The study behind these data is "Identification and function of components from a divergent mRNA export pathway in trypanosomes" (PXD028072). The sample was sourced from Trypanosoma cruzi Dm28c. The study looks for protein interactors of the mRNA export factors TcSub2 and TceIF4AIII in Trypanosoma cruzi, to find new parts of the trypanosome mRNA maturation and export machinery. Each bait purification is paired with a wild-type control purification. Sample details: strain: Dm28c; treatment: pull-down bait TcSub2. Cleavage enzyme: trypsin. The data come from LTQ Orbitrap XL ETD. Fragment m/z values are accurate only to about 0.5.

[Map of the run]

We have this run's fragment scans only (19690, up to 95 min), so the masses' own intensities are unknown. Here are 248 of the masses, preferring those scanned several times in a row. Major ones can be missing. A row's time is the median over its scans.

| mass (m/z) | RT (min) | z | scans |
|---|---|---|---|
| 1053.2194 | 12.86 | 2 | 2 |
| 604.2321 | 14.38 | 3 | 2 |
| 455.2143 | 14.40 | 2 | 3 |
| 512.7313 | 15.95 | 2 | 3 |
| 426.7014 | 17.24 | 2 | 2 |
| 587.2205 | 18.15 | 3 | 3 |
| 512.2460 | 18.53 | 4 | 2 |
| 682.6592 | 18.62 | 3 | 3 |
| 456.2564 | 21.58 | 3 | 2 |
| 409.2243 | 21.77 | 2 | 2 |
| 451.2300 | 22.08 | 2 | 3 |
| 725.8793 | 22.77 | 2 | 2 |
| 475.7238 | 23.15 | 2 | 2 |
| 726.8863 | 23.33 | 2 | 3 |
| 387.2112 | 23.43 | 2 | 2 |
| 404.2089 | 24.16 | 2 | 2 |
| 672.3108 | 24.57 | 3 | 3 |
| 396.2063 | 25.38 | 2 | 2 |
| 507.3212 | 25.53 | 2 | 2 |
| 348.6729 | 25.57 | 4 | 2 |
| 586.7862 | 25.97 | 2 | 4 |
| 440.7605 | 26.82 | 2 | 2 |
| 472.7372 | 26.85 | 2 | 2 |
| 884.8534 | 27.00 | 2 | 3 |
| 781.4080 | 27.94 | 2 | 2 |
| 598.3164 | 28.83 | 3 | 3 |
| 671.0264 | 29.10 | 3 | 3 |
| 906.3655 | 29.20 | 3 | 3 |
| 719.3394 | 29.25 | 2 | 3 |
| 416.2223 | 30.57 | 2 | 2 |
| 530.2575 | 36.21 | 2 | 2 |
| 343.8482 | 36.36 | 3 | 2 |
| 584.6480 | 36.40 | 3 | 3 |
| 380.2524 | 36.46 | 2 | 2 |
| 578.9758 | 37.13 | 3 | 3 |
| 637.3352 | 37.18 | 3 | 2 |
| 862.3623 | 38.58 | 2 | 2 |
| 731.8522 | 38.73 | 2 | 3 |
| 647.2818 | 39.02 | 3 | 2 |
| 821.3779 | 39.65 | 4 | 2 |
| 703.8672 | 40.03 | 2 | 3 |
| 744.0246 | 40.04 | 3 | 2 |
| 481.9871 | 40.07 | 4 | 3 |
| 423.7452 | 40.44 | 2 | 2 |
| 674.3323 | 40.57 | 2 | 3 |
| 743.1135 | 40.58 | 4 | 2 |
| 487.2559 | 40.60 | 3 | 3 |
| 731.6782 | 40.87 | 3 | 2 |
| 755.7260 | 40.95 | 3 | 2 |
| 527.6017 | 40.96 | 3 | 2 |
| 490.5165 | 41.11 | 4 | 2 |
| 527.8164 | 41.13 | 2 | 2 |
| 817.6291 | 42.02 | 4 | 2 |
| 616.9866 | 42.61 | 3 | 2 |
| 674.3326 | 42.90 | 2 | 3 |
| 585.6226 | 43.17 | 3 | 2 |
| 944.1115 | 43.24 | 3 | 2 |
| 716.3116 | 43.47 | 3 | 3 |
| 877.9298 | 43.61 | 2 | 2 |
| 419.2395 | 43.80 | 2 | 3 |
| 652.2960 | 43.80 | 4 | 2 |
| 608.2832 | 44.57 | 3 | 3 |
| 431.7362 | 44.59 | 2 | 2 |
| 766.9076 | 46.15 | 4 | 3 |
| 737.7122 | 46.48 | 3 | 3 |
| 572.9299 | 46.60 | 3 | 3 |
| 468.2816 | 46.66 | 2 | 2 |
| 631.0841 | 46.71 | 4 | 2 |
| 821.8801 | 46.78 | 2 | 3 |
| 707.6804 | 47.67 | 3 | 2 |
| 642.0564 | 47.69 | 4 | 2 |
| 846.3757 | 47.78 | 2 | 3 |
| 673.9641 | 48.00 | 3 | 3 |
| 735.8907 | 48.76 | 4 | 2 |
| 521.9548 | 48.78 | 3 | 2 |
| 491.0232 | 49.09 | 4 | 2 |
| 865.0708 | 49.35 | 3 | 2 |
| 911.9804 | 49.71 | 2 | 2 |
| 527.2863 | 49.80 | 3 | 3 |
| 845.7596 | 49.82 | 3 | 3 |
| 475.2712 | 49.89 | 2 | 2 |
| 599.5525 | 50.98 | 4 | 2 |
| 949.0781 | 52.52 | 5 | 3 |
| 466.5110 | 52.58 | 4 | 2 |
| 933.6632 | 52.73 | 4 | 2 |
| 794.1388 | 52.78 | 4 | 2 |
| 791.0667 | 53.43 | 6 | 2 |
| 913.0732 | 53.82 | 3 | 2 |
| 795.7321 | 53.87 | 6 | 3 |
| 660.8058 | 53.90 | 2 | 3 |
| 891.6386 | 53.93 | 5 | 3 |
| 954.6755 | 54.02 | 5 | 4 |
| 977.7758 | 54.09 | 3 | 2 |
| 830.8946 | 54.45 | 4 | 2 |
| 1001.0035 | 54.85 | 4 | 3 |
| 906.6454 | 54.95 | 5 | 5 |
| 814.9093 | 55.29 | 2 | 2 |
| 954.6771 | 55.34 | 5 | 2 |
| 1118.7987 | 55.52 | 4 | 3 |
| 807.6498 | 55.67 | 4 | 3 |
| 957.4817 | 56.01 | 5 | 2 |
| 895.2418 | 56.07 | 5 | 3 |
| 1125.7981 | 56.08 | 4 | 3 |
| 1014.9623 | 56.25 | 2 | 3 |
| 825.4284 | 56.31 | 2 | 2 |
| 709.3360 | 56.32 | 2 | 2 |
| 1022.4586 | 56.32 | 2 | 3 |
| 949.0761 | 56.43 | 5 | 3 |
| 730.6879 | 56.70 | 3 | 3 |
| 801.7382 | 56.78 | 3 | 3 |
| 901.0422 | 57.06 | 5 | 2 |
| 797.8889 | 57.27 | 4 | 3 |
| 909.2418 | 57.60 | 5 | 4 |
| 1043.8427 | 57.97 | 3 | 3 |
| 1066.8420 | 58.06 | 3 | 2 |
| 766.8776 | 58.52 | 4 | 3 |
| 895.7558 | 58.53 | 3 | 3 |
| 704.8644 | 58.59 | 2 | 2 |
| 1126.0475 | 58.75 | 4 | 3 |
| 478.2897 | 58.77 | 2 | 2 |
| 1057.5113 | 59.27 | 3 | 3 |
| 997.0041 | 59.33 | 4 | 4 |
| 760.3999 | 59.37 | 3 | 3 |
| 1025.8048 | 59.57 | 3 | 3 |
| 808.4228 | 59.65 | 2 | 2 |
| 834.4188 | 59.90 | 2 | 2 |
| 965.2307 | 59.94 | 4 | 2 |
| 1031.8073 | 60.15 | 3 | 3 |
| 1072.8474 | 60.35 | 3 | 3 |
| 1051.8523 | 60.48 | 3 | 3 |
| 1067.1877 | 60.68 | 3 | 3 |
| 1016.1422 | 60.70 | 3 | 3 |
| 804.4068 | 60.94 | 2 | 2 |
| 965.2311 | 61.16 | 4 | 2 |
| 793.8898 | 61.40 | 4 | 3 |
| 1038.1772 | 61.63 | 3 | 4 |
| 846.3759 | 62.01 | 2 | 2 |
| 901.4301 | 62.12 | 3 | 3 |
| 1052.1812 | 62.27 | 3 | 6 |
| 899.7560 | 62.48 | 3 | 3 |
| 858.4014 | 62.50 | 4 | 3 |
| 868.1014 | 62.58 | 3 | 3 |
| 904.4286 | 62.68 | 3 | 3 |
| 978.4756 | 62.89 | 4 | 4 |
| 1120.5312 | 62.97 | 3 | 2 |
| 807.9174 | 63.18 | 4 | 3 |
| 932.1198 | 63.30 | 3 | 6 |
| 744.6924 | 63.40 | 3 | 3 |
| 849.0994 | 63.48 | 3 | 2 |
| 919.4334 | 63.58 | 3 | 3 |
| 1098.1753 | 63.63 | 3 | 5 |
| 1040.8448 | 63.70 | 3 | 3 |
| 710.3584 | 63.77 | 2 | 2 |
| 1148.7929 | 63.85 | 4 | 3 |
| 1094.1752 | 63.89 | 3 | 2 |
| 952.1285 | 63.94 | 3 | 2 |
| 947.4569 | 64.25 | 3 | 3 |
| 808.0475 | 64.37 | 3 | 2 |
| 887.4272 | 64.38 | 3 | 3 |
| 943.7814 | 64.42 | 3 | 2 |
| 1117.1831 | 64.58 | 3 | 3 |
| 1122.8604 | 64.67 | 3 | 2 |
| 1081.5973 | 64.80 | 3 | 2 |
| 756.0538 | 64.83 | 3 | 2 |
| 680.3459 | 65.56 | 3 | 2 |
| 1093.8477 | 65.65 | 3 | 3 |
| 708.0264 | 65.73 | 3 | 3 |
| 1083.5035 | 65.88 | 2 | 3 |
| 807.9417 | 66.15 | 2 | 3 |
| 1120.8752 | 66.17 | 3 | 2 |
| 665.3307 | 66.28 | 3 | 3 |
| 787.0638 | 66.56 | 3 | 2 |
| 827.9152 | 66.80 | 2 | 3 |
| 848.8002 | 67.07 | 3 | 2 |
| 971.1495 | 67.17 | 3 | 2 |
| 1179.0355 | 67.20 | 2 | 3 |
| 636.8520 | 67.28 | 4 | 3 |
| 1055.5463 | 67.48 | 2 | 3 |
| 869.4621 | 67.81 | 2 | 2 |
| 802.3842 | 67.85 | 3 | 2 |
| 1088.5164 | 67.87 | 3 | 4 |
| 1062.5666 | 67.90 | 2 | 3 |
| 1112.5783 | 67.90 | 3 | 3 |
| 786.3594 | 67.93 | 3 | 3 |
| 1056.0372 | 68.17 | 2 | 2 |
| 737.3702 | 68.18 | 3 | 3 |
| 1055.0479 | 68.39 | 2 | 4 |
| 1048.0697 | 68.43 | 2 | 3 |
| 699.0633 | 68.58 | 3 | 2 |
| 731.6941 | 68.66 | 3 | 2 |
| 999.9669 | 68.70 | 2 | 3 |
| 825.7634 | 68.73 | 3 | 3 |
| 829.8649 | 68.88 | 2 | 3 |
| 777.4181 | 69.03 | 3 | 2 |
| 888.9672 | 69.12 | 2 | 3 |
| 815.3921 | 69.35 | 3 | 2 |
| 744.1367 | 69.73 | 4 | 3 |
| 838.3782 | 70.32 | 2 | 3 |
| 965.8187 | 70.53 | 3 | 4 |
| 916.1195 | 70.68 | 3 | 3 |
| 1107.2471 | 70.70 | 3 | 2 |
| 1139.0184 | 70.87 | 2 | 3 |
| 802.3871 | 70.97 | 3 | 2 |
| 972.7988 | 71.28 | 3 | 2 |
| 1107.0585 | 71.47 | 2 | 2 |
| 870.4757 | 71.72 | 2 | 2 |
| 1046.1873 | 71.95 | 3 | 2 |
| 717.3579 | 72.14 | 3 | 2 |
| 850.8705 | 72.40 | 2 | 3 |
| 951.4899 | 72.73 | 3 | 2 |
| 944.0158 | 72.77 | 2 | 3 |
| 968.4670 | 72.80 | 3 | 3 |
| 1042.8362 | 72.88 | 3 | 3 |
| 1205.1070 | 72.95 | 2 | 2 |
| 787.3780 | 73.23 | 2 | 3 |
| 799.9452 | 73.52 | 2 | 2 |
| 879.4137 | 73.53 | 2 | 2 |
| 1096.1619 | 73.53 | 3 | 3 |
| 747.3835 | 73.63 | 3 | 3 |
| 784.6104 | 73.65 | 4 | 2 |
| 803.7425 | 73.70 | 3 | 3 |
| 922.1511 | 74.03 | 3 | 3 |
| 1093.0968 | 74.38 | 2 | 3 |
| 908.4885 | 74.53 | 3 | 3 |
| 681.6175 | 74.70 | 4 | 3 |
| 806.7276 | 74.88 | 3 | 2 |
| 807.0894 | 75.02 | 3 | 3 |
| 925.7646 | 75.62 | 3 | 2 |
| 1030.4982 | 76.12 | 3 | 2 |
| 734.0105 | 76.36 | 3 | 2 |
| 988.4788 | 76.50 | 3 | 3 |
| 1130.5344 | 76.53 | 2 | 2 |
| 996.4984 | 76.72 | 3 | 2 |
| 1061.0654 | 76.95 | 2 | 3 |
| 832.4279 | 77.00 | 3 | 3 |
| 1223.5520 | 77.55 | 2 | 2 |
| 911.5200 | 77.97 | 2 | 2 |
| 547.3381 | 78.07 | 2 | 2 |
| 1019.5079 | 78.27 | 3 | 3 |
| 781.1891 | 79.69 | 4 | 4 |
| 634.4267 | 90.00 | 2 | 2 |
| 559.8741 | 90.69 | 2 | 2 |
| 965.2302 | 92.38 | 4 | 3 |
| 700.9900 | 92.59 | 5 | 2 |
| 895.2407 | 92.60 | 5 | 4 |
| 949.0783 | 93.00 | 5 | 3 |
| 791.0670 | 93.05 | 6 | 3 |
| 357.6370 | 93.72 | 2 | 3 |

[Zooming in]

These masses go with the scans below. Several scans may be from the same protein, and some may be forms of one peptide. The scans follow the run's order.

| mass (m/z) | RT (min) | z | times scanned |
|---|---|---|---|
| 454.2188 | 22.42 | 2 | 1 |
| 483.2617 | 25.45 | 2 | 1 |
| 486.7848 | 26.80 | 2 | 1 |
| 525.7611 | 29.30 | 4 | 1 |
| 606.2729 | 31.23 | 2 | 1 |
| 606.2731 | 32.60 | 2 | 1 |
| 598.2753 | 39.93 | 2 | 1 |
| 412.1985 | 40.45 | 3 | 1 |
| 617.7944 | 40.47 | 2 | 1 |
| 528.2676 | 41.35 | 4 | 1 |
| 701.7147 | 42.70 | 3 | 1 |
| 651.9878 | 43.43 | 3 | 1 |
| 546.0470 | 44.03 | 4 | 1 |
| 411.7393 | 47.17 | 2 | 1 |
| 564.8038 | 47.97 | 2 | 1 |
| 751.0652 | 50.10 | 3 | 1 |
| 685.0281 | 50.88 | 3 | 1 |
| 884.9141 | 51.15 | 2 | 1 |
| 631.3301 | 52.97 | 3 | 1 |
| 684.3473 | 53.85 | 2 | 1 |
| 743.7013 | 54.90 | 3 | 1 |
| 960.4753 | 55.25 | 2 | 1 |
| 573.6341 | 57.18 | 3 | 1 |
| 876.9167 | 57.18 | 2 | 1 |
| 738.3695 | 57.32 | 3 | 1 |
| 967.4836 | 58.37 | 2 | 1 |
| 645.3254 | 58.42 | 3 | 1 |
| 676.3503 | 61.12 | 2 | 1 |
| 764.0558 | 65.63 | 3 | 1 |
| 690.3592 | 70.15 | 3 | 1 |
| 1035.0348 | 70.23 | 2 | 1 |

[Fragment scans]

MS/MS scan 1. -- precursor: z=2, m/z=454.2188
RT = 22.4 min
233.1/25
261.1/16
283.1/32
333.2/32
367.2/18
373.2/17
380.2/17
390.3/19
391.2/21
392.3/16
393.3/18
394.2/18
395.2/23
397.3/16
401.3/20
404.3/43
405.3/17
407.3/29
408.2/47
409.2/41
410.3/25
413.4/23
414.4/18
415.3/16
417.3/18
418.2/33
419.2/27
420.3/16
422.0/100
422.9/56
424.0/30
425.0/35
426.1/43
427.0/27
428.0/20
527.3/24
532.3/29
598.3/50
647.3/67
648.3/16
Putative peptide: M[Oxidation]LDQASAR
Confidence: 0.90
Source protein: 40S ribosomal protein S26 (TCDM_14426, V5BQE2)
Matched peaks: 333.2 -> y3 | 404.3 -> y4 | 532.3 -> y5 | 647.3 -> y6 | 261.1 -> b2 | 233.1 -> a2 | 648.3 -> y6 iso1

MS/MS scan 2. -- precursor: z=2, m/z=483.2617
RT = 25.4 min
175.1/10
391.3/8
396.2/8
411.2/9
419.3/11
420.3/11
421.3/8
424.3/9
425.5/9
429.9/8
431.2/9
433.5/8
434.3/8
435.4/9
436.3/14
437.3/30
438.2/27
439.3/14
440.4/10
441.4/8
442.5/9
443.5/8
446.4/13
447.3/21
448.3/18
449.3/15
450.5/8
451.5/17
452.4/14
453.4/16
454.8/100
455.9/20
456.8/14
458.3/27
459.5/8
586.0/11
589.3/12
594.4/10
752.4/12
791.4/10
Putative peptide: not identified

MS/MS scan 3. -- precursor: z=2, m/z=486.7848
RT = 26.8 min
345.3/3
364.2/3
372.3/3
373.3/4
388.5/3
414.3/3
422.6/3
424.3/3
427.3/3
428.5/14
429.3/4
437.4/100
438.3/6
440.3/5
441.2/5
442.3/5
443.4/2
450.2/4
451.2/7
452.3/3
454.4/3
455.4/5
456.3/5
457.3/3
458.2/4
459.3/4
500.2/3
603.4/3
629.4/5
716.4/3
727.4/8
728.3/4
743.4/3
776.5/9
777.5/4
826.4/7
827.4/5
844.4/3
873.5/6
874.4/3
Putative peptide: VPFRPTGAK
Confidence: 0.99
Source protein: 40S ribosomal protein S26 (TCDM_14426, V5BQE2)
Matched peaks: 629.4 -> y6 | 776.5 -> y7 | 873.5 -> y8 | 437.4 -> y8++ | 500.2 -> b4 | 826.4 -> b8 | 456.3 -> y5-NH3 | 428.5 -> y8-H2O++ | 727.4 -> a7 | 777.5 -> y7 iso1 | 827.4 -> b8 iso1 | 874.4 -> y8 iso1

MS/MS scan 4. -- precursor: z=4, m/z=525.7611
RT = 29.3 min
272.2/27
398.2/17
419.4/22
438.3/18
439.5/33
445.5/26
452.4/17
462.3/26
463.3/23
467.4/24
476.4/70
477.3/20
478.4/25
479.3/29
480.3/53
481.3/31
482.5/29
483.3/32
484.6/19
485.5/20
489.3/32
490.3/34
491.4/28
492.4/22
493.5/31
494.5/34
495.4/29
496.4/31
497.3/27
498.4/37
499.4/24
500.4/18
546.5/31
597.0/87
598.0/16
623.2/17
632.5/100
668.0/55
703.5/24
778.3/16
Putative peptide: NGHLLC[Carbamidomethyl]AAATSTREEDKAR
Confidence: 0.95
Source protein: Inosine-5'-monophosphate dehydrogenase (C3747_390g14, A0A2V2V384)
Matched peaks: 489.3 -> y4 | 546.5 -> y9++ | 597.0 -> y10++ | 632.5 -> y11++ | 668.0 -> y12++ | 703.5 -> y13++ | 419.4 -> b8++ | 452.4 -> y7++ or b13+++

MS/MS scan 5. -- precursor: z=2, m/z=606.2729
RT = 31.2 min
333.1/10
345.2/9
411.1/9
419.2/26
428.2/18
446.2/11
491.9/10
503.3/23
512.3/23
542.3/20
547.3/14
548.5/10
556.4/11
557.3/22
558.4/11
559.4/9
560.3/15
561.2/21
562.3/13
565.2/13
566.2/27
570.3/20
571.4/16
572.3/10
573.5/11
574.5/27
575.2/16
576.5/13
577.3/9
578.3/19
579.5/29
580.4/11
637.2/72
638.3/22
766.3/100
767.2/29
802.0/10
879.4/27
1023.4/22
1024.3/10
Putative peptide: GMGSLEAM[Oxidation]SQGK
Confidence: 0.99
Source protein: Inosine-5'-monophosphate dehydrogenase (C3747_390g14, A0A2V2V384)
Matched peaks: 419.2 -> y4 | 566.2 -> y5 | 637.2 -> y6 | 766.3 -> y7 | 879.4 -> y8 | 1023.4 -> y10 | 512.3 -> y10++ | 333.1 -> b4 | 446.2 -> b5 | 428.2 -> b5-H2O | 638.3 -> y6 iso1 | 767.2 -> y7 iso1 | 1024.3 -> y10 iso1

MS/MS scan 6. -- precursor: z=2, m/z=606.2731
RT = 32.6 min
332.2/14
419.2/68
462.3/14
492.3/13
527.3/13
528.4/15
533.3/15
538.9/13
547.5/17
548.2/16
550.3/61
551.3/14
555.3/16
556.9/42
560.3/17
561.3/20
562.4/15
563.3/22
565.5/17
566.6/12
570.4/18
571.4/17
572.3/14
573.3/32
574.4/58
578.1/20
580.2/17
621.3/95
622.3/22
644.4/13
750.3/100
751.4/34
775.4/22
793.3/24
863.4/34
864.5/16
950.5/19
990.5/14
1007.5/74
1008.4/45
Putative peptide: GM[Oxidation]GSLEAMSQGK
Confidence: 0.99
Source protein: Inosine-5'-monophosphate dehydrogenase (C3747_390g14, A0A2V2V384)
Matched peaks: 332.2 -> y3 | 419.2 -> y4 | 550.3 -> y5 | 621.3 -> y6 | 750.3 -> y7 | 863.4 -> y8 | 950.5 -> y9 | 1007.5 -> y10 | 578.1 -> y11++ | 462.3 -> b5 | 793.3 -> b8 | 533.3 -> y5-NH3 | 573.3 -> b6-H2O | 775.4 -> b8-H2O | 990.5 -> y10-NH3 or b10-H2O | 551.3 -> y5 iso1 | 622.3 -> y6 iso1 | 751.4 -> y7 iso1 | 864.5 -> y8 iso1

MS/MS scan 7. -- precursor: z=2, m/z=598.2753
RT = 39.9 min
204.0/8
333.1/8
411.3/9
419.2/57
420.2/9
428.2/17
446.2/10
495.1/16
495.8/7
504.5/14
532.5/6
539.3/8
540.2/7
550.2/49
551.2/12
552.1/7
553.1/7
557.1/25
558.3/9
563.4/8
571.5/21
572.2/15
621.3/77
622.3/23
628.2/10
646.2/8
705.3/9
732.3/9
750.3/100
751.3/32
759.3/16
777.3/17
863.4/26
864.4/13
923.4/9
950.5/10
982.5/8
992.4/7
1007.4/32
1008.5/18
Against scan 5, this peptide measures about 16.00 Da lighter. Shared peaks include that scan's b4, b5 and y4. Shifted by that mass: scan 5's y5 to 550.2, y6 to 621.3, y7 to 750.3, y8 to 863.4, y10 to 1007.4.
Putative peptide: GMGSLEAMSQGK
Confidence: 0.99
Source protein: Inosine-5'-monophosphate dehydrogenase (C3747_390g14, A0A2V2V384)
Matched peaks: 204.0 -> y2 | 419.2 -> y4 | 550.2 -> y5 | 621.3 -> y6 | 750.3 -> y7 | 863.4 -> y8 | 950.5 -> y9 | 1007.4 -> y10 | 504.5 -> y10++ | 333.1 -> b4 | 446.2 -> b5 | 646.2 -> b7 | 777.3 -> b8 | 864.4 -> b9 | 992.4 -> b10 | 732.3 -> y7-H2O | 428.2 -> b5-H2O | 628.2 -> b7-H2O | 759.3 -> b8-H2O | 420.2 -> y4 iso1 | 551.2 -> y5 iso1 | 622.3 -> y6 iso1 | 751.3 -> y7 iso1 | 1008.5 -> y10 iso1

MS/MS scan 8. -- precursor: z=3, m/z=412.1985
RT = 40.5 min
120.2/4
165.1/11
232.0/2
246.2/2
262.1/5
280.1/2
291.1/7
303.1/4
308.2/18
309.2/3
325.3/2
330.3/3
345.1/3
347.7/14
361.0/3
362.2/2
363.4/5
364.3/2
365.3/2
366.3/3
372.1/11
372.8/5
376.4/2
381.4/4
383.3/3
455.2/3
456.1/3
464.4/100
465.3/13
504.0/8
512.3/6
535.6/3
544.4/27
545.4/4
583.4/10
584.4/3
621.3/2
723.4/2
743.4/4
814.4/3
Putative peptide: FC[Carbamidomethyl]IAC[Carbamidomethyl]AIHSR
Confidence: 0.99
Source protein: 40S ribosomal protein S26 (TCDM_14426, V5BQE2)
Matched peaks: 262.1 -> y2 | 512.3 -> y4 | 583.4 -> y5 | 743.4 -> y6 | 372.1 -> y6++ | 814.4 -> y7 | 464.4 -> y8++ | 544.4 -> y9++ | 308.2 -> b2 | 723.4 -> b6 | 280.1 -> a2 | 584.4 -> y5 iso1

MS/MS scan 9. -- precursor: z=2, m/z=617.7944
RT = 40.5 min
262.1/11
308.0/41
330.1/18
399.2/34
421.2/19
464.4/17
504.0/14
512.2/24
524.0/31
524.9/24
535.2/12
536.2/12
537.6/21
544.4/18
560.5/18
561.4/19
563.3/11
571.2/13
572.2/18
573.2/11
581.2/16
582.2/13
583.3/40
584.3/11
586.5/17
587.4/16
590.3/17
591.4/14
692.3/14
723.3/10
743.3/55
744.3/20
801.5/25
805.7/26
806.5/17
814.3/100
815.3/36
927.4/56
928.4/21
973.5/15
The same neutral mass as scan 8, in a different charge state and at about the same time. Recurring here: scan 8's b6, y2, y4, y5, y6, y7, y8++ and y9++.
Putative peptide: FC[Carbamidomethyl]IAC[Carbamidomethyl]AIHSR
Confidence: 0.99
Source protein: 40S ribosomal protein S26 (TCDM_14426, V5BQE2)
Matched peaks: 262.1 -> y2 | 399.2 -> y3 | 512.2 -> y4 | 583.3 -> y5 | 743.3 -> y6 | 814.3 -> y7 | 927.4 -> y8 | 464.4 -> y8++ | 544.4 -> y9++ | 308.0 -> b2 | 421.2 -> b3 | 723.3 -> b6 | 973.5 -> b8 | 584.3 -> y5 iso1 | 744.3 -> y6 iso1 | 815.3 -> y7 iso1 | 928.4 -> y8 iso1

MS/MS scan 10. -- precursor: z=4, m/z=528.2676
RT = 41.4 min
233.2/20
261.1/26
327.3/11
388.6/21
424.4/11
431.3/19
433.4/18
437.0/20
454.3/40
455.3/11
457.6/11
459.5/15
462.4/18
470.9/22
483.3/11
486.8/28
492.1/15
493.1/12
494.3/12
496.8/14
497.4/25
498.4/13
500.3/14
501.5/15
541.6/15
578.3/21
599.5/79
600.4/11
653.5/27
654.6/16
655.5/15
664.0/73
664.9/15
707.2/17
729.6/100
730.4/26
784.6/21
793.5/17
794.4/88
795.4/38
Putative peptide: RSPIAQMEGGVHSLHSFEK
Confidence: 0.90
Source protein: Inosine-5'-monophosphate dehydrogenase (C3747_390g14, A0A2V2V384)
Matched peaks: 424.4 -> y7++ | 599.5 -> y11++ | 664.0 -> y12++ | 729.6 -> y13++ | 486.8 -> y13+++ | 793.5 -> y14++ | 454.3 -> b4 | 653.5 -> b6 | 327.3 -> b6++ | 457.6 -> b8++ | 784.6 -> b7 or y14-H2O++ | 455.3 -> b4 iso1

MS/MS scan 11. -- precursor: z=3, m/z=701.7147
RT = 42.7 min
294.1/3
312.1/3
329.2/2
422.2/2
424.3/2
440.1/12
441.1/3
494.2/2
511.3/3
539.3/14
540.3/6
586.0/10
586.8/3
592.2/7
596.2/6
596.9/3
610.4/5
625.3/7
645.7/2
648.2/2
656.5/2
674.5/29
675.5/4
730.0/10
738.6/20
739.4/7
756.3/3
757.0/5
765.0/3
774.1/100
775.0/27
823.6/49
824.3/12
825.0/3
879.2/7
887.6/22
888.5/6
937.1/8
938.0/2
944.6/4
Putative peptide: ETVQVAQGVSGTVLDKGSVTK
Confidence: 0.99
Source protein: Inosine-5'-monophosphate dehydrogenase (C3747_390g14, A0A2V2V384)
Matched peaks: 424.3 -> y8++ | 674.5 -> y14++ | 738.6 -> y15++ | 774.1 -> y16++ | 823.6 -> y17++ | 887.6 -> y18++ | 937.1 -> y19++ | 756.3 -> b7 | 329.2 -> y3-H2O | 312.1 -> b3-H2O | 440.1 -> b4-H2O | 539.3 -> b5-H2O | 610.4 -> b6-H2O

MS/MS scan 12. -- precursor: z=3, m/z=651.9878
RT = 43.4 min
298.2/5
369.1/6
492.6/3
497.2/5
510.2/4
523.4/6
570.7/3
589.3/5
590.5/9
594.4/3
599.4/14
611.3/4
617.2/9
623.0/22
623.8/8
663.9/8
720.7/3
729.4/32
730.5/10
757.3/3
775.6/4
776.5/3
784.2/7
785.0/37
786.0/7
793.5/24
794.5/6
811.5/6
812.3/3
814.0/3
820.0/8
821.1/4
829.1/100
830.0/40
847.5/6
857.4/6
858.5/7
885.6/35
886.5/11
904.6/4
Compared with scan 10, the neutral mass is about 156.10 Da lighter. Recurring here: scan 10's y11++, y12++, y13++ and y14++. Shifted by that mass: scan 10's b4 to 298.2 (b3 here), b6 to 497.2 (b5 here).
Putative peptide: SPIAQMEGGVHSLHSFEK
Confidence: 0.99
Source protein: Inosine-5'-monophosphate dehydrogenase (C3747_390g14, A0A2V2V384)
Matched peaks: 510.2 -> y4 | 847.5 -> y7 | 570.7 -> y10++ | 599.4 -> y11++ | 663.9 -> y12++ | 729.4 -> y13++ | 793.5 -> y14++ | 829.1 -> y15++ | 885.6 -> y16++ | 623.0 -> y17+++ | 298.2 -> b3 | 369.1 -> b4 | 497.2 -> b5 | 904.6 -> b17++ | 590.5 -> y11-H2O++ | 820.0 -> y15-H2O++ | 617.2 -> y17-H2O+++ | 611.3 -> b6-NH3

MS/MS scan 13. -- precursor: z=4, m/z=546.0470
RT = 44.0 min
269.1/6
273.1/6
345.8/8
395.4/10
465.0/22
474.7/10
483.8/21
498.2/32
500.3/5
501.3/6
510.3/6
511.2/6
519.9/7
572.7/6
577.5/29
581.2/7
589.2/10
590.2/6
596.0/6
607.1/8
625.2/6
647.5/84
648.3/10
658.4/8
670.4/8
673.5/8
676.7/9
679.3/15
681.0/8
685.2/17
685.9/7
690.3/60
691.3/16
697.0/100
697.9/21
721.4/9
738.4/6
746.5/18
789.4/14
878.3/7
Putative peptide: KTFPHLEVVAGNVVTQDQAK
Confidence: 0.90
Source protein: Inosine-5'-monophosphate dehydrogenase (C3747_390g14, A0A2V2V384)
Matched peaks: 589.2 -> y5 | 690.3 -> y6 | 345.8 -> y6++ | 789.4 -> y7 | 395.4 -> y7++ | 685.2 -> y19+++ | 647.5 -> b12++ | 697.0 -> b13++ | 465.0 -> b13+++ | 746.5 -> b14++ | 498.2 -> b14+++ | 679.3 -> b19+++ or y19-H2O+++ | 691.3 -> y6 iso1

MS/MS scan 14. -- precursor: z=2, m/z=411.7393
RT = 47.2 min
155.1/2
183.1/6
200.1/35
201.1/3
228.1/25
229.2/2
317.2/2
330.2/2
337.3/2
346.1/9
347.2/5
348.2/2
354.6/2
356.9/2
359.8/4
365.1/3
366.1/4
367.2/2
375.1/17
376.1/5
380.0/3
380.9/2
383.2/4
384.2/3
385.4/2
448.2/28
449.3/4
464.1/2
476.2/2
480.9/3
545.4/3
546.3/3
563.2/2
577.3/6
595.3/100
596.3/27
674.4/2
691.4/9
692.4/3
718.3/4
Putative peptide: NLFTSKL
Confidence: 0.99
Source protein: Inosine-5'-monophosphate dehydrogenase (C3747_390g14, A0A2V2V384)
Matched peaks: 448.2 -> y4 | 595.3 -> y5 | 228.1 -> b2 | 375.1 -> b3 | 476.2 -> b4 | 563.2 -> b5 | 691.4 -> b6 | 330.2 -> y3-NH3 | 577.3 -> y5-H2O | 674.4 -> b6-NH3 | 200.1 -> a2 | 376.1 -> b3 iso1 | 449.3 -> y4 iso1 | 596.3 -> y5 iso1 | 692.4 -> b6 iso1

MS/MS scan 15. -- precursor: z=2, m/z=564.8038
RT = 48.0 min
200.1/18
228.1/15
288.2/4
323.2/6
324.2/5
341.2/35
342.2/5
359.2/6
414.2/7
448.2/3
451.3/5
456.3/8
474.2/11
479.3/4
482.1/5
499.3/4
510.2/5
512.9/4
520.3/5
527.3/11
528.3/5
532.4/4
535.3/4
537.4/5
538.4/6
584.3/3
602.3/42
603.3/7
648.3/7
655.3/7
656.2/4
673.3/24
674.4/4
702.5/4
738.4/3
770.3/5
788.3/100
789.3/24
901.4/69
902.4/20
Putative peptide: NLIDAGADAIR
Confidence: 0.99
Source protein: Inosine-5'-monophosphate dehydrogenase (C3747_390g14, A0A2V2V384)
Matched peaks: 288.2 -> y2 | 359.2 -> y3 | 474.2 -> y4 | 602.3 -> y6 | 673.3 -> y7 | 788.3 -> y8 | 901.4 -> y9 | 451.3 -> y9++ | 228.1 -> b2 | 341.2 -> b3 | 527.3 -> b5 | 323.2 -> b3-H2O | 510.2 -> b5-NH3 | 200.1 -> a2 | 603.3 -> y6 iso1 | 674.4 -> y7 iso1 | 789.3 -> y8 iso1 | 902.4 -> y9 iso1

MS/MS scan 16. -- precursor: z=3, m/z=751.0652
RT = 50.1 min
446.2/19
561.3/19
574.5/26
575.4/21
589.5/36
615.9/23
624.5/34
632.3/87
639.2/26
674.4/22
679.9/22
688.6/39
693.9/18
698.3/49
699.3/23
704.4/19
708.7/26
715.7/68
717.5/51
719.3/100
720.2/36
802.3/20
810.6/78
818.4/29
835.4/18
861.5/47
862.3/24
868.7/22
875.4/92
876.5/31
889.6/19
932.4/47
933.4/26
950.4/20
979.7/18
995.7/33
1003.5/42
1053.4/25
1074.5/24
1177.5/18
Putative peptide: YLSEKETVQVAQGVSGTVLDK
Confidence: 0.99
Source protein: Inosine-5'-monophosphate dehydrogenase (C3747_390g14, A0A2V2V384)
Matched peaks: 632.3 -> y6 | 719.3 -> y7 | 818.4 -> y8 | 875.4 -> y9 | 1003.5 -> y10 | 1074.5 -> y11 | 950.4 -> b8 | 1177.5 -> b10 | 589.5 -> b10++ | 717.5 -> b13++ | 810.6 -> b15++ | 889.6 -> b17++ | 995.7 -> b19++ | 1053.4 -> b20++ | 932.4 -> b8-H2O | 615.9 -> b11-H2O++ | 679.9 -> b12-H2O++ | 720.2 -> y7 iso1 | 876.5 -> y9 iso1

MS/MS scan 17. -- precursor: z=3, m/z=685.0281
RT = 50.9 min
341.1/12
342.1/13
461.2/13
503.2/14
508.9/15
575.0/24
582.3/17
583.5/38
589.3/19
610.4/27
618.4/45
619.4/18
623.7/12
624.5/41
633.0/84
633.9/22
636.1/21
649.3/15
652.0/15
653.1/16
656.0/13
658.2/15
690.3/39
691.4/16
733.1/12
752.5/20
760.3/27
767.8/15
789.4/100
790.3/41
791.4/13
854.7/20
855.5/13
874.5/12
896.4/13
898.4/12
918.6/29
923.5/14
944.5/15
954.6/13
Against scan 13, this peptide measures about 128.10 Da lighter. The peaks in common include that scan's y5, y6 and y7. Shifted by that mass, divided by the ion's charge: that scan's b12++ to 583.5 (b11++ here), b13++ to 633.0 (b12++ here).
Putative peptide: TFPHLEVVAGNVVTQDQAK
Confidence: 0.90
Source protein: Inosine-5'-monophosphate dehydrogenase (C3747_390g14, A0A2V2V384)
Matched peaks: 461.2 -> y4 | 589.3 -> y5 | 690.3 -> y6 | 789.4 -> y7 | 923.5 -> b8 | 583.5 -> b11++ | 633.0 -> b12++ | 733.1 -> b14++ | 918.6 -> b17++ | 854.7 -> y16++ or b16++ | 691.4 -> y6 iso1 | 790.3 -> y7 iso1

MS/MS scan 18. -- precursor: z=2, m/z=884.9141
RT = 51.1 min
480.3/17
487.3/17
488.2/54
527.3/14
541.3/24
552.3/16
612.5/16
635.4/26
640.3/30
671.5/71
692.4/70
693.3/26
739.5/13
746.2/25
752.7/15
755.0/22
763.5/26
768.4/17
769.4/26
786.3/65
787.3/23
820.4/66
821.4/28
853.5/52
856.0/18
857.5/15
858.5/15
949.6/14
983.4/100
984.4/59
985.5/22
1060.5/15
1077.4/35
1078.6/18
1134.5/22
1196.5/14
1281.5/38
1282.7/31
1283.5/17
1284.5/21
Putative peptide: DVAEASNVYGAGFPM[Oxidation]PK
Confidence: 0.99
Source protein: 40S ribosomal protein S26 (TCDM_14426, V5BQE2)
Matched peaks: 488.2 -> y4 | 635.4 -> y5 | 692.4 -> y6 | 820.4 -> y8 | 983.4 -> y9 | 1196.5 -> y11 | 786.3 -> b8 | 1077.4 -> b11 | 1134.5 -> b12 | 1281.5 -> b13 | 746.2 -> y7-NH3 | 768.4 -> b8-H2O | 1060.5 -> b11-NH3 | 693.3 -> y6 iso1 | 787.3 -> b8 iso1 | 821.4 -> y8 iso1 | 984.4 -> y9 iso1 | 1078.6 -> b11 iso1 | 1282.7 -> b13 iso1

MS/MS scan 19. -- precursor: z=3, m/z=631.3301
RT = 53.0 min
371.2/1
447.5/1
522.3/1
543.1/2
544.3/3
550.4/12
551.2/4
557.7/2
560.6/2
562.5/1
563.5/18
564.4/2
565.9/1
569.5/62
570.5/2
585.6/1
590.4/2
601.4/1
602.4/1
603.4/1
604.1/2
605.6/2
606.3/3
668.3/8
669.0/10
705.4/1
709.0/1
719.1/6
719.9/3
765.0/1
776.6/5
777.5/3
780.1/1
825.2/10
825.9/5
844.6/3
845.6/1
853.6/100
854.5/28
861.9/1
Putative peptide: SVGPDTPISVIHEINADK
Confidence: 0.99
Source protein: Inosine-5'-monophosphate dehydrogenase (C3747_390g14, A0A2V2V384)
Matched peaks: 563.5 -> y10++ | 668.3 -> y12++ | 719.1 -> y13++ | 776.6 -> y14++ | 825.2 -> y15++ | 550.4 -> y15+++ | 853.6 -> y16++ | 569.5 -> y16+++ | 844.6 -> y16-H2O++

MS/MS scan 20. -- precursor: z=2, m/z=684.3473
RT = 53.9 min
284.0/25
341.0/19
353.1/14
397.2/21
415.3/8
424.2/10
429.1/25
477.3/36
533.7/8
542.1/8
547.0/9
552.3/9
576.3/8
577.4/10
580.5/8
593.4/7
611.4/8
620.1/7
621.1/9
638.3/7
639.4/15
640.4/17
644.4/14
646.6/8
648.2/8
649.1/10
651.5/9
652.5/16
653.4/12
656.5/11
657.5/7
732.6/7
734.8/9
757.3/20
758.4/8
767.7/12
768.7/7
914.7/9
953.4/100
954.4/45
Putative peptide: DVSLPVSQFM[Oxidation]TK
Confidence: 0.99
Source protein: Inosine-5'-monophosphate dehydrogenase (C3747_390g14, A0A2V2V384)
Matched peaks: 542.1 -> y4 | 757.3 -> y6 | 953.4 -> y8 | 477.3 -> y8++ | 533.7 -> y9++ | 577.4 -> y10++ | 415.3 -> b4 | 611.4 -> b6 | 284.0 -> b3-H2O | 397.2 -> b4-H2O | 593.4 -> b6-H2O | 758.4 -> y6 iso1 | 954.4 -> y8 iso1

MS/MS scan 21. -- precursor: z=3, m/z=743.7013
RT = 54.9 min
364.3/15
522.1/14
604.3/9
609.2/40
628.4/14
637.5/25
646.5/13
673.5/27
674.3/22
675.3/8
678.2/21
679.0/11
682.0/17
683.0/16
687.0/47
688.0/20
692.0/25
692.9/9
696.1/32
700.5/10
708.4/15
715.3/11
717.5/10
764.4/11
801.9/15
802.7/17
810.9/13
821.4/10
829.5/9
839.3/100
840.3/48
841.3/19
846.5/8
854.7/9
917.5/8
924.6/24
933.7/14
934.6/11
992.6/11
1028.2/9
Putative peptide: LHIPIVSSPMDTVTESEM[Oxidation]AR
Confidence: 0.90
Source protein: Inosine-5'-monophosphate dehydrogenase (C3747_390g14, A0A2V2V384)
Matched peaks: 522.1 -> y4 | 609.2 -> y5 | 839.3 -> y7 | 692.0 -> y12++ | 933.7 -> y17++ | 364.3 -> b3 | 673.5 -> b6 | 646.5 -> b12++ | 696.1 -> b13++ | 810.9 -> b15++ | 854.7 -> b16++ | 992.6 -> b18++ | 1028.2 -> b19++ | 821.4 -> y7-H2O | 829.5 -> b8-H2O | 637.5 -> b12-H2O++ | 687.0 -> b13-H2O++ | 840.3 -> y7 iso1

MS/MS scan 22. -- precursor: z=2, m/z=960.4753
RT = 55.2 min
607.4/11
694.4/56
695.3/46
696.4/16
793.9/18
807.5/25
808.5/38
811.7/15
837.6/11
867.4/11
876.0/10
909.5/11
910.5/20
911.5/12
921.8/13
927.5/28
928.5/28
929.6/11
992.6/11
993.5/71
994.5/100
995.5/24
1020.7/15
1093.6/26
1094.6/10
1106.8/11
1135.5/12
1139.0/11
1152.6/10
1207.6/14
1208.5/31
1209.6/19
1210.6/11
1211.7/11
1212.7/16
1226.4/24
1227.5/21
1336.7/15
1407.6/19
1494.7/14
Putative peptide: GLQQSAQDVGEISFDAVR
Confidence: 0.90
Source protein: a variant or close relative of Inosine-5'-monophosphate dehydrogenase (C3747_390g14, A0A2V2V384)
Matched peaks: 607.4 -> y5 | 694.4 -> y6 | 807.5 -> y7 | 993.5 -> y9 | 1207.6 -> y11 | 811.7 -> y15++ | 927.5 -> b9 | 909.5 -> b9-H2O | 910.5 -> b9-NH3 | 1208.5 -> b12-H2O | 911.5 -> b9-NH3 iso1 | 1209.6 -> b12-H2O iso1

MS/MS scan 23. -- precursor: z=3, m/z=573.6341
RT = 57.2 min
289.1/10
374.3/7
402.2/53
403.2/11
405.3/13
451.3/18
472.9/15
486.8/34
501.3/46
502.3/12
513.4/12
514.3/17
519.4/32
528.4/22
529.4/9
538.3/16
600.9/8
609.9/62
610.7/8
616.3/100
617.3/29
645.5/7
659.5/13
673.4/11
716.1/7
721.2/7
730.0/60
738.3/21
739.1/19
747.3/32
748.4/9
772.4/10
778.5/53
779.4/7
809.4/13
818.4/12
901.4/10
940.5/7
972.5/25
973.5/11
Putative peptide: YPIRLEEAMDVLNR
Confidence: 0.99
Source protein: Inosine-5'-monophosphate dehydrogenase (C3747_390g14, A0A2V2V384)
Matched peaks: 289.1 -> y2 | 402.2 -> y3 | 501.3 -> y4 | 616.3 -> y5 | 747.3 -> y6 | 818.4 -> y7 | 673.4 -> y11++ | 730.0 -> y12++ | 778.5 -> y13++ | 519.4 -> y13+++ | 772.4 -> b6 | 901.4 -> b7 | 451.3 -> b7++ | 972.5 -> b8 | 486.8 -> b8++ | 609.9 -> b10++ | 659.5 -> b11++ | 716.1 -> b12++ | 600.9 -> b10-H2O++ | 403.2 -> y3 iso1 | 617.3 -> y5 iso1 | 748.4 -> y6 iso1 | 973.5 -> b8 iso1

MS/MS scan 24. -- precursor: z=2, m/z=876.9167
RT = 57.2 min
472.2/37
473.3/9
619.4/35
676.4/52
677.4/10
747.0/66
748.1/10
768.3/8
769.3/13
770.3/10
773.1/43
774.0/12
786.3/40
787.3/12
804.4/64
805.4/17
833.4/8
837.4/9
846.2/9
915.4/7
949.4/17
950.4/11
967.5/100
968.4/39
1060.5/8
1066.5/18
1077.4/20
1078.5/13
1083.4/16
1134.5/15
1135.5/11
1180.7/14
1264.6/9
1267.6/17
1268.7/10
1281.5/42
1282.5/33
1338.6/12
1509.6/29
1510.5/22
Relative to scan 18, the neutral mass is about 15.99 Da lighter. The peaks in common include that scan's b8, b11, b12 and b13. Shifted by that mass: that scan's y4 to 472.2, y5 to 619.4, y6 to 676.4, y8 to 804.4, y9 to 967.5.
Putative peptide: DVAEASNVYGAGFPMPK
Confidence: 0.99
Source protein: 40S ribosomal protein S26 (TCDM_14426, V5BQE2)
Matched peaks: 472.2 -> y4 | 619.4 -> y5 | 676.4 -> y6 | 804.4 -> y8 | 967.5 -> y9 | 1066.5 -> y10 | 1180.7 -> y11 | 1267.6 -> y12 | 1338.6 -> y13 | 786.3 -> b8 | 949.4 -> b9 | 1077.4 -> b11 | 1134.5 -> b12 | 1281.5 -> b13 | 1509.6 -> b15 | 768.3 -> b8-H2O | 769.3 -> b8-NH3 | 1060.5 -> b11-NH3 | 1264.6 -> b13-NH3 | 473.3 -> y4 iso1 | 677.4 -> y6 iso1 | 805.4 -> y8 iso1 | 968.4 -> y9 iso1 | 1078.5 -> b11 iso1 | 1135.5 -> b12 iso1 | 1268.7 -> y12 iso1 | 1282.5 -> b13 iso1 | 1510.5 -> b15 iso1

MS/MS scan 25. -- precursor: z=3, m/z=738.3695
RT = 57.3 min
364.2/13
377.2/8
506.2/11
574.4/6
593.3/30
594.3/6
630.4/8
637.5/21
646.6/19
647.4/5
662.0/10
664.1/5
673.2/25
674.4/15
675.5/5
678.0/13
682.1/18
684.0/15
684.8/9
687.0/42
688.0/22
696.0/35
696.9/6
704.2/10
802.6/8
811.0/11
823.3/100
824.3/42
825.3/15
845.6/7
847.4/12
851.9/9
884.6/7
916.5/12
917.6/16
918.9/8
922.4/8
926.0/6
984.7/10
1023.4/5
Relative to scan 21, the neutral mass is about 16.00 Da lighter. Recurring here: scan 21's b3, b12++, b13++ and b15++. Moved by the same mass, divided by the ion's charge: that scan's b18++ to 984.7, y4 to 506.2, y5 to 593.3, y7 to 823.3, y12++ to 684.0.
Putative peptide: LHIPIVSSPMDTVTESEMAR
Confidence: 0.99
Source protein: Inosine-5'-monophosphate dehydrogenase (C3747_390g14, A0A2V2V384)
Matched peaks: 377.2 -> y3 | 506.2 -> y4 | 593.3 -> y5 | 823.3 -> y7 | 922.4 -> y8 | 1023.4 -> y9 | 684.0 -> y12++ | 364.2 -> b3 | 574.4 -> b5 | 847.4 -> b8 | 646.6 -> b12++ | 696.0 -> b13++ | 811.0 -> b15++ | 918.9 -> b17++ | 984.7 -> b18++ | 704.2 -> y6-H2O | 637.5 -> b12-H2O++ | 687.0 -> b13-H2O++ | 845.6 -> b16-H2O++ | 916.5 -> y17-H2O++ or a9 | 594.3 -> y5 iso1 | 824.3 -> y7 iso1

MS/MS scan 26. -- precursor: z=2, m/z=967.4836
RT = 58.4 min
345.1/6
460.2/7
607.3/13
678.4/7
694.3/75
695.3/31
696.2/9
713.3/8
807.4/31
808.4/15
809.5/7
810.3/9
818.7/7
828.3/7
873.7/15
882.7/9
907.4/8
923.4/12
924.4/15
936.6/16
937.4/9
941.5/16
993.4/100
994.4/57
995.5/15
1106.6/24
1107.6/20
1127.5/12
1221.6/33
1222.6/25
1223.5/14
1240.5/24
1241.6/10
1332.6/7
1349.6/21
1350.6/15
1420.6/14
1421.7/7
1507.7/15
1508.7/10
Putative peptide: GLQQSAQDIGEISFDAVR
Confidence: 0.99
Source protein: Inosine-5'-monophosphate dehydrogenase (C3747_390g14, A0A2V2V384)
Matched peaks: 345.1 -> y3 | 460.2 -> y4 | 607.3 -> y5 | 694.3 -> y6 | 807.4 -> y7 | 936.6 -> y8 | 993.4 -> y9 | 1106.6 -> y10 | 1221.6 -> y11 | 1349.6 -> y12 | 1420.6 -> y13 | 1507.7 -> y14 | 818.7 -> y15++ | 882.7 -> y16++ | 713.3 -> b7 | 828.3 -> b8 | 941.5 -> b9 | 1127.5 -> b11 | 1240.5 -> b12 | 1332.6 -> y12-NH3 | 810.3 -> b8-H2O | 923.4 -> b9-H2O | 924.4 -> b9-NH3 | 695.3 -> y6 iso1 | 808.4 -> y7 iso1 | 937.4 -> y8 iso1 | 994.4 -> y9 iso1 | 1107.6 -> y10 iso1 | 1241.6 -> b12 iso1 | 1350.6 -> y12 iso1 | 1421.7 -> y13 iso1 | 1508.7 -> y14 iso1

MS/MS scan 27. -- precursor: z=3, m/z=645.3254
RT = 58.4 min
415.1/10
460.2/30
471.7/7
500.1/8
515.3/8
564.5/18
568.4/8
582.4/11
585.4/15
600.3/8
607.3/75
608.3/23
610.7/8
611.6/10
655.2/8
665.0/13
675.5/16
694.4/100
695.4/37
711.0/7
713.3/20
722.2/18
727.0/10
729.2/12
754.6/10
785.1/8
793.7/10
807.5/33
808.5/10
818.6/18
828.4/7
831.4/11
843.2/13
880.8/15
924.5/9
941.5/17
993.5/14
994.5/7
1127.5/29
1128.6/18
The same neutral mass as scan 26, in a different charge state and at about the same time. The peaks in common include scan 26's b9, b11, y4, y5, y6, y7, y9 and y15++.
Putative peptide: GLQQSAQDIGEISFDAVR
Confidence: 0.99
Source protein: Inosine-5'-monophosphate dehydrogenase (C3747_390g14, A0A2V2V384)
Matched peaks: 460.2 -> y4 | 607.3 -> y5 | 694.4 -> y6 | 807.5 -> y7 | 993.5 -> y9 | 675.5 -> y12++ | 711.0 -> y13++ | 754.6 -> y14++ | 818.6 -> y15++ | 585.4 -> b6 | 713.3 -> b7 | 828.4 -> b8 | 941.5 -> b9 | 471.7 -> b9++ | 1127.5 -> b11 | 564.5 -> b11++ | 568.4 -> b6-NH3 | 655.2 -> b13-H2O++ | 608.3 -> y5 iso1 | 695.4 -> y6 iso1 | 808.5 -> y7 iso1 | 994.5 -> y9 iso1 | 1128.6 -> b11 iso1

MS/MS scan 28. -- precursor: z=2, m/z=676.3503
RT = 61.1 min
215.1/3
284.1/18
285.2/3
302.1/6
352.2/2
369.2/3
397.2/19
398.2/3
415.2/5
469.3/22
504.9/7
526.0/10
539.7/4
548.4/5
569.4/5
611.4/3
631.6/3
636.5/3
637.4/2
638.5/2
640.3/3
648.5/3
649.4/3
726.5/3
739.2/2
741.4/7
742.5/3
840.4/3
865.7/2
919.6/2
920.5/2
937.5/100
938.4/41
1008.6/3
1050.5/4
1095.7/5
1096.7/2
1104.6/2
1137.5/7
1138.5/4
Against scan 20, the neutral mass is about 15.99 Da lighter. The peaks in common include that scan's b4 and b6. Shifted by that mass, divided by the ion's charge: scan 20's y6 to 741.4, y8 to 937.5, y8++ to 469.3, y9++ to 526.0, y10++ to 569.4.
Putative peptide: DVSLPVSQFMTK
Confidence: 0.99
Source protein: Inosine-5'-monophosphate dehydrogenase (C3747_390g14, A0A2V2V384)
Matched peaks: 741.4 -> y6 | 840.4 -> y7 | 937.5 -> y8 | 469.3 -> y8++ | 1050.5 -> y9 | 526.0 -> y9++ | 1137.5 -> y10 | 569.4 -> y10++ | 215.1 -> b2 | 302.1 -> b3 | 415.2 -> b4 | 611.4 -> b6 | 1104.6 -> b10 | 284.1 -> b3-H2O | 397.2 -> b4-H2O | 742.5 -> y6 iso1 | 938.4 -> y8 iso1 | 1138.5 -> y10 iso1

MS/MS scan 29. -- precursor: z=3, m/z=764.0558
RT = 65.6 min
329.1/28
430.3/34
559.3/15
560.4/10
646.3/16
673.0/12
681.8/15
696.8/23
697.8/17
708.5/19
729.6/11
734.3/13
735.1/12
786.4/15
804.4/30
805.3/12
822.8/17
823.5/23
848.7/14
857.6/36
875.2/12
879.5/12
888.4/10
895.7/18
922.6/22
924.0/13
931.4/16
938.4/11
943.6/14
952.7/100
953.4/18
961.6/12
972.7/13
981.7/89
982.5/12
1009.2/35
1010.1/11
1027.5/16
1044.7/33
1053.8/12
Putative peptide: ALAIGANTAMLGSMLAGTSETPGR
Confidence: 0.90
Source protein: Inosine-5'-monophosphate dehydrogenase (C3747_390g14, A0A2V2V384)
Matched peaks: 329.1 -> y3 | 430.3 -> y4 | 559.3 -> y5 | 646.3 -> y6 | 804.4 -> y8 | 961.6 -> y20++ | 1053.8 -> y22++ | 1027.5 -> b11 | 708.5 -> b15++ | 931.4 -> b20++ | 981.7 -> b21++ | 952.7 -> y20-H2O++ | 1009.2 -> y21-H2O++ | 1044.7 -> y22-H2O++ | 857.6 -> b19-H2O++ | 805.3 -> y8 iso1

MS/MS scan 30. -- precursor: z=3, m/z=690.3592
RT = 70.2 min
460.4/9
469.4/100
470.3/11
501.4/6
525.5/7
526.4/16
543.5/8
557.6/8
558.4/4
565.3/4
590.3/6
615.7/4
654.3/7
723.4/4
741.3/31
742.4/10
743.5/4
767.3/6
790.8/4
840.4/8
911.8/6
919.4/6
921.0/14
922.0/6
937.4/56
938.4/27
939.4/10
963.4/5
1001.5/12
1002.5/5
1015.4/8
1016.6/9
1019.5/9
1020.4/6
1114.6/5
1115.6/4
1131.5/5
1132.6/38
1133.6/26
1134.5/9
Compared with scan 28, this peptide measures about 717.37 Da heavier. Recurring here: scan 28's y6, y7, y8 and y8++. Shifted by that mass: scan 28's b3 to 1019.5 (b9 here), b4 to 1132.6 (b10 here).
Putative peptide: DIDFVKDVSLPVSQFMTK
Confidence: 0.99
Source protein: Inosine-5'-monophosphate dehydrogenase (C3747_390g14, A0A2V2V384)
Matched peaks: 654.3 -> y5 | 741.3 -> y6 | 840.4 -> y7 | 937.4 -> y8 | 469.4 -> y8++ | 921.0 -> y16++ | 590.3 -> b5 | 1019.5 -> b9 | 1132.6 -> b10 | 723.4 -> y6-H2O | 919.4 -> y8-H2O | 1001.5 -> b9-H2O | 1114.6 -> b10-H2O | 742.4 -> y6 iso1 | 938.4 -> y8 iso1 | 1020.4 -> b9 iso1 | 1133.6 -> b10 iso1

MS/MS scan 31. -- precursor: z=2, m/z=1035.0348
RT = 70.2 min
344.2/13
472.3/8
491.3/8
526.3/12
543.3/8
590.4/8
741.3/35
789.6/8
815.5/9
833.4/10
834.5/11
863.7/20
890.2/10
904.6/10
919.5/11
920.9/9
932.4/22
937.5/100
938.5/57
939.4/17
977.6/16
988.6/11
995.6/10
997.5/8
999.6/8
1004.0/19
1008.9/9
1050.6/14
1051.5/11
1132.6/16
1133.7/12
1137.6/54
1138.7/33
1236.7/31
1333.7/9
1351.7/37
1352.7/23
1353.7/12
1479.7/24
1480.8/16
Same neutral mass as scan 30, at another charge and at about the same time. Shared peaks include scan 30's b5, b10, y6, y8 and y16++.
Putative peptide: DIDFVKDVSLPVSQFMTK
Confidence: 0.99
Source protein: Inosine-5'-monophosphate dehydrogenase (C3747_390g14, A0A2V2V384)
Matched peaks: 526.3 -> y4 | 741.3 -> y6 | 937.5 -> y8 | 1050.6 -> y9 | 1137.6 -> y10 | 1236.7 -> y11 | 1351.7 -> y12 | 1479.7 -> y13 | 863.7 -> y15++ | 920.9 -> y16++ | 977.6 -> y17++ | 344.2 -> b3 | 491.3 -> b4 | 590.4 -> b5 | 833.4 -> b7 | 932.4 -> b8 | 1132.6 -> b10 | 919.5 -> y8-H2O | 1333.7 -> y12-H2O | 815.5 -> b7-H2O | 904.6 -> a8 | 938.5 -> y8 iso1 | 1051.5 -> y9 iso1 | 1133.7 -> b10 iso1 | 1138.7 -> y10 iso1 | 1352.7 -> y12 iso1 | 1480.8 -> y13 iso1

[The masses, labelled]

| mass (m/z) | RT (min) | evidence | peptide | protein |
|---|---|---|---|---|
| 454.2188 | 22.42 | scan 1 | M[Oxidation]LDQASAR | 40S ribosomal protein S26 (V5BQE2) |
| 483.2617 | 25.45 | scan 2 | unlabelled | - |
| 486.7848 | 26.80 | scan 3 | VPFRPTGAK | 40S ribosomal protein S26 (V5BQE2) |
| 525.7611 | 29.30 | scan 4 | NGHLLC[Carbamidomethyl]AAATSTREEDKAR | Inosine-5'-monophosphate dehydrogenase (A0A2V2V384) |
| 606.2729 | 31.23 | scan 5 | GMGSLEAM[Oxidation]SQGK | Inosine-5'-monophosphate dehydrogenase (A0A2V2V384) |
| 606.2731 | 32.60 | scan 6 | GM[Oxidation]GSLEAMSQGK | Inosine-5'-monophosphate dehydrogenase (A0A2V2V384) |
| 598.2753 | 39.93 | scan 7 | GMGSLEAMSQGK | Inosine-5'-monophosphate dehydrogenase (A0A2V2V384) |
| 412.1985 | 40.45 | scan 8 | FC[Carbamidomethyl]IAC[Carbamidomethyl]AIHSR | 40S ribosomal protein S26 (V5BQE2) |
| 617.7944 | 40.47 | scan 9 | FC[Carbamidomethyl]IAC[Carbamidomethyl]AIHSR | 40S ribosomal protein S26 (V5BQE2) |
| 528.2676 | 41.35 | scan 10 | RSPIAQMEGGVHSLHSFEK | Inosine-5'-monophosphate dehydrogenase (A0A2V2V384) |
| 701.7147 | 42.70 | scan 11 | ETVQVAQGVSGTVLDKGSVTK | Inosine-5'-monophosphate dehydrogenase (A0A2V2V384) |
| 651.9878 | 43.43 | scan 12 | SPIAQMEGGVHSLHSFEK | Inosine-5'-monophosphate dehydrogenase (A0A2V2V384) |
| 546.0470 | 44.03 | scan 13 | KTFPHLEVVAGNVVTQDQAK | Inosine-5'-monophosphate dehydrogenase (A0A2V2V384) |
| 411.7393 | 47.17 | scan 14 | NLFTSKL | Inosine-5'-monophosphate dehydrogenase (A0A2V2V384) |
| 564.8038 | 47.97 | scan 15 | NLIDAGADAIR | Inosine-5'-monophosphate dehydrogenase (A0A2V2V384) |
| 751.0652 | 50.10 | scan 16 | YLSEKETVQVAQGVSGTVLDK | Inosine-5'-monophosphate dehydrogenase (A0A2V2V384) |
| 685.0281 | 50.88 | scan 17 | TFPHLEVVAGNVVTQDQAK | Inosine-5'-monophosphate dehydrogenase (A0A2V2V384) |
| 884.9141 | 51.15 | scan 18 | DVAEASNVYGAGFPM[Oxidation]PK | 40S ribosomal protein S26 (V5BQE2) |
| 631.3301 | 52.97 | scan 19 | SVGPDTPISVIHEINADK | Inosine-5'-monophosphate dehydrogenase (A0A2V2V384) |
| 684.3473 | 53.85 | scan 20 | DVSLPVSQFM[Oxidation]TK | Inosine-5'-monophosphate dehydrogenase (A0A2V2V384) |
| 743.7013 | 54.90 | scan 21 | LHIPIVSSPMDTVTESEM[Oxidation]AR | Inosine-5'-monophosphate dehydrogenase (A0A2V2V384) |
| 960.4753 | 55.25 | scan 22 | GLQQSAQDVGEISFDAVR | a variant or close relative of Inosine-5'-monophosphate dehydrogenase (A0A2V2V384) |
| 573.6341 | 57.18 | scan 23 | YPIRLEEAMDVLNR | Inosine-5'-monophosphate dehydrogenase (A0A2V2V384) |
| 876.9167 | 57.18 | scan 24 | DVAEASNVYGAGFPMPK | 40S ribosomal protein S26 (V5BQE2) |
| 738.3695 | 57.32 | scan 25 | LHIPIVSSPMDTVTESEMAR | Inosine-5'-monophosphate dehydrogenase (A0A2V2V384) |
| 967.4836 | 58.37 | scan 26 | GLQQSAQDIGEISFDAVR | Inosine-5'-monophosphate dehydrogenase (A0A2V2V384) |
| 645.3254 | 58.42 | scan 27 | GLQQSAQDIGEISFDAVR | Inosine-5'-monophosphate dehydrogenase (A0A2V2V384) |
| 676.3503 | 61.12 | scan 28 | DVSLPVSQFMTK | Inosine-5'-monophosphate dehydrogenase (A0A2V2V384) |
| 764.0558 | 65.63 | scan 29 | ALAIGANTAMLGSMLAGTSETPGR | Inosine-5'-monophosphate dehydrogenase (A0A2V2V384) |
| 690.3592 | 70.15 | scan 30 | DIDFVKDVSLPVSQFMTK | Inosine-5'-monophosphate dehydrogenase (A0A2V2V384) |
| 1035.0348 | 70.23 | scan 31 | DIDFVKDVSLPVSQFMTK | Inosine-5'-monophosphate dehydrogenase (A0A2V2V384) |

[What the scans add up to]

- Scans 1, 3, 8, 9, 18 and 24: 4 peptides of 40S ribosomal protein S26 (TCDM_14426, V5BQE2). These scans cover residues 46-70, 77-86 and 104-112 of its 112 residues.
- Scans 4, 5, 6, 7, 10, 11, 12, 13, 14, 15, 16, 17, 19, 20, 21, 22, 23, 25, 26, 27, 28, 29, 30 and 31: 18 peptides of Inosine-5'-monophosphate dehydrogenase (C3747_390g14, A0A2V2V384) or of its close relatives.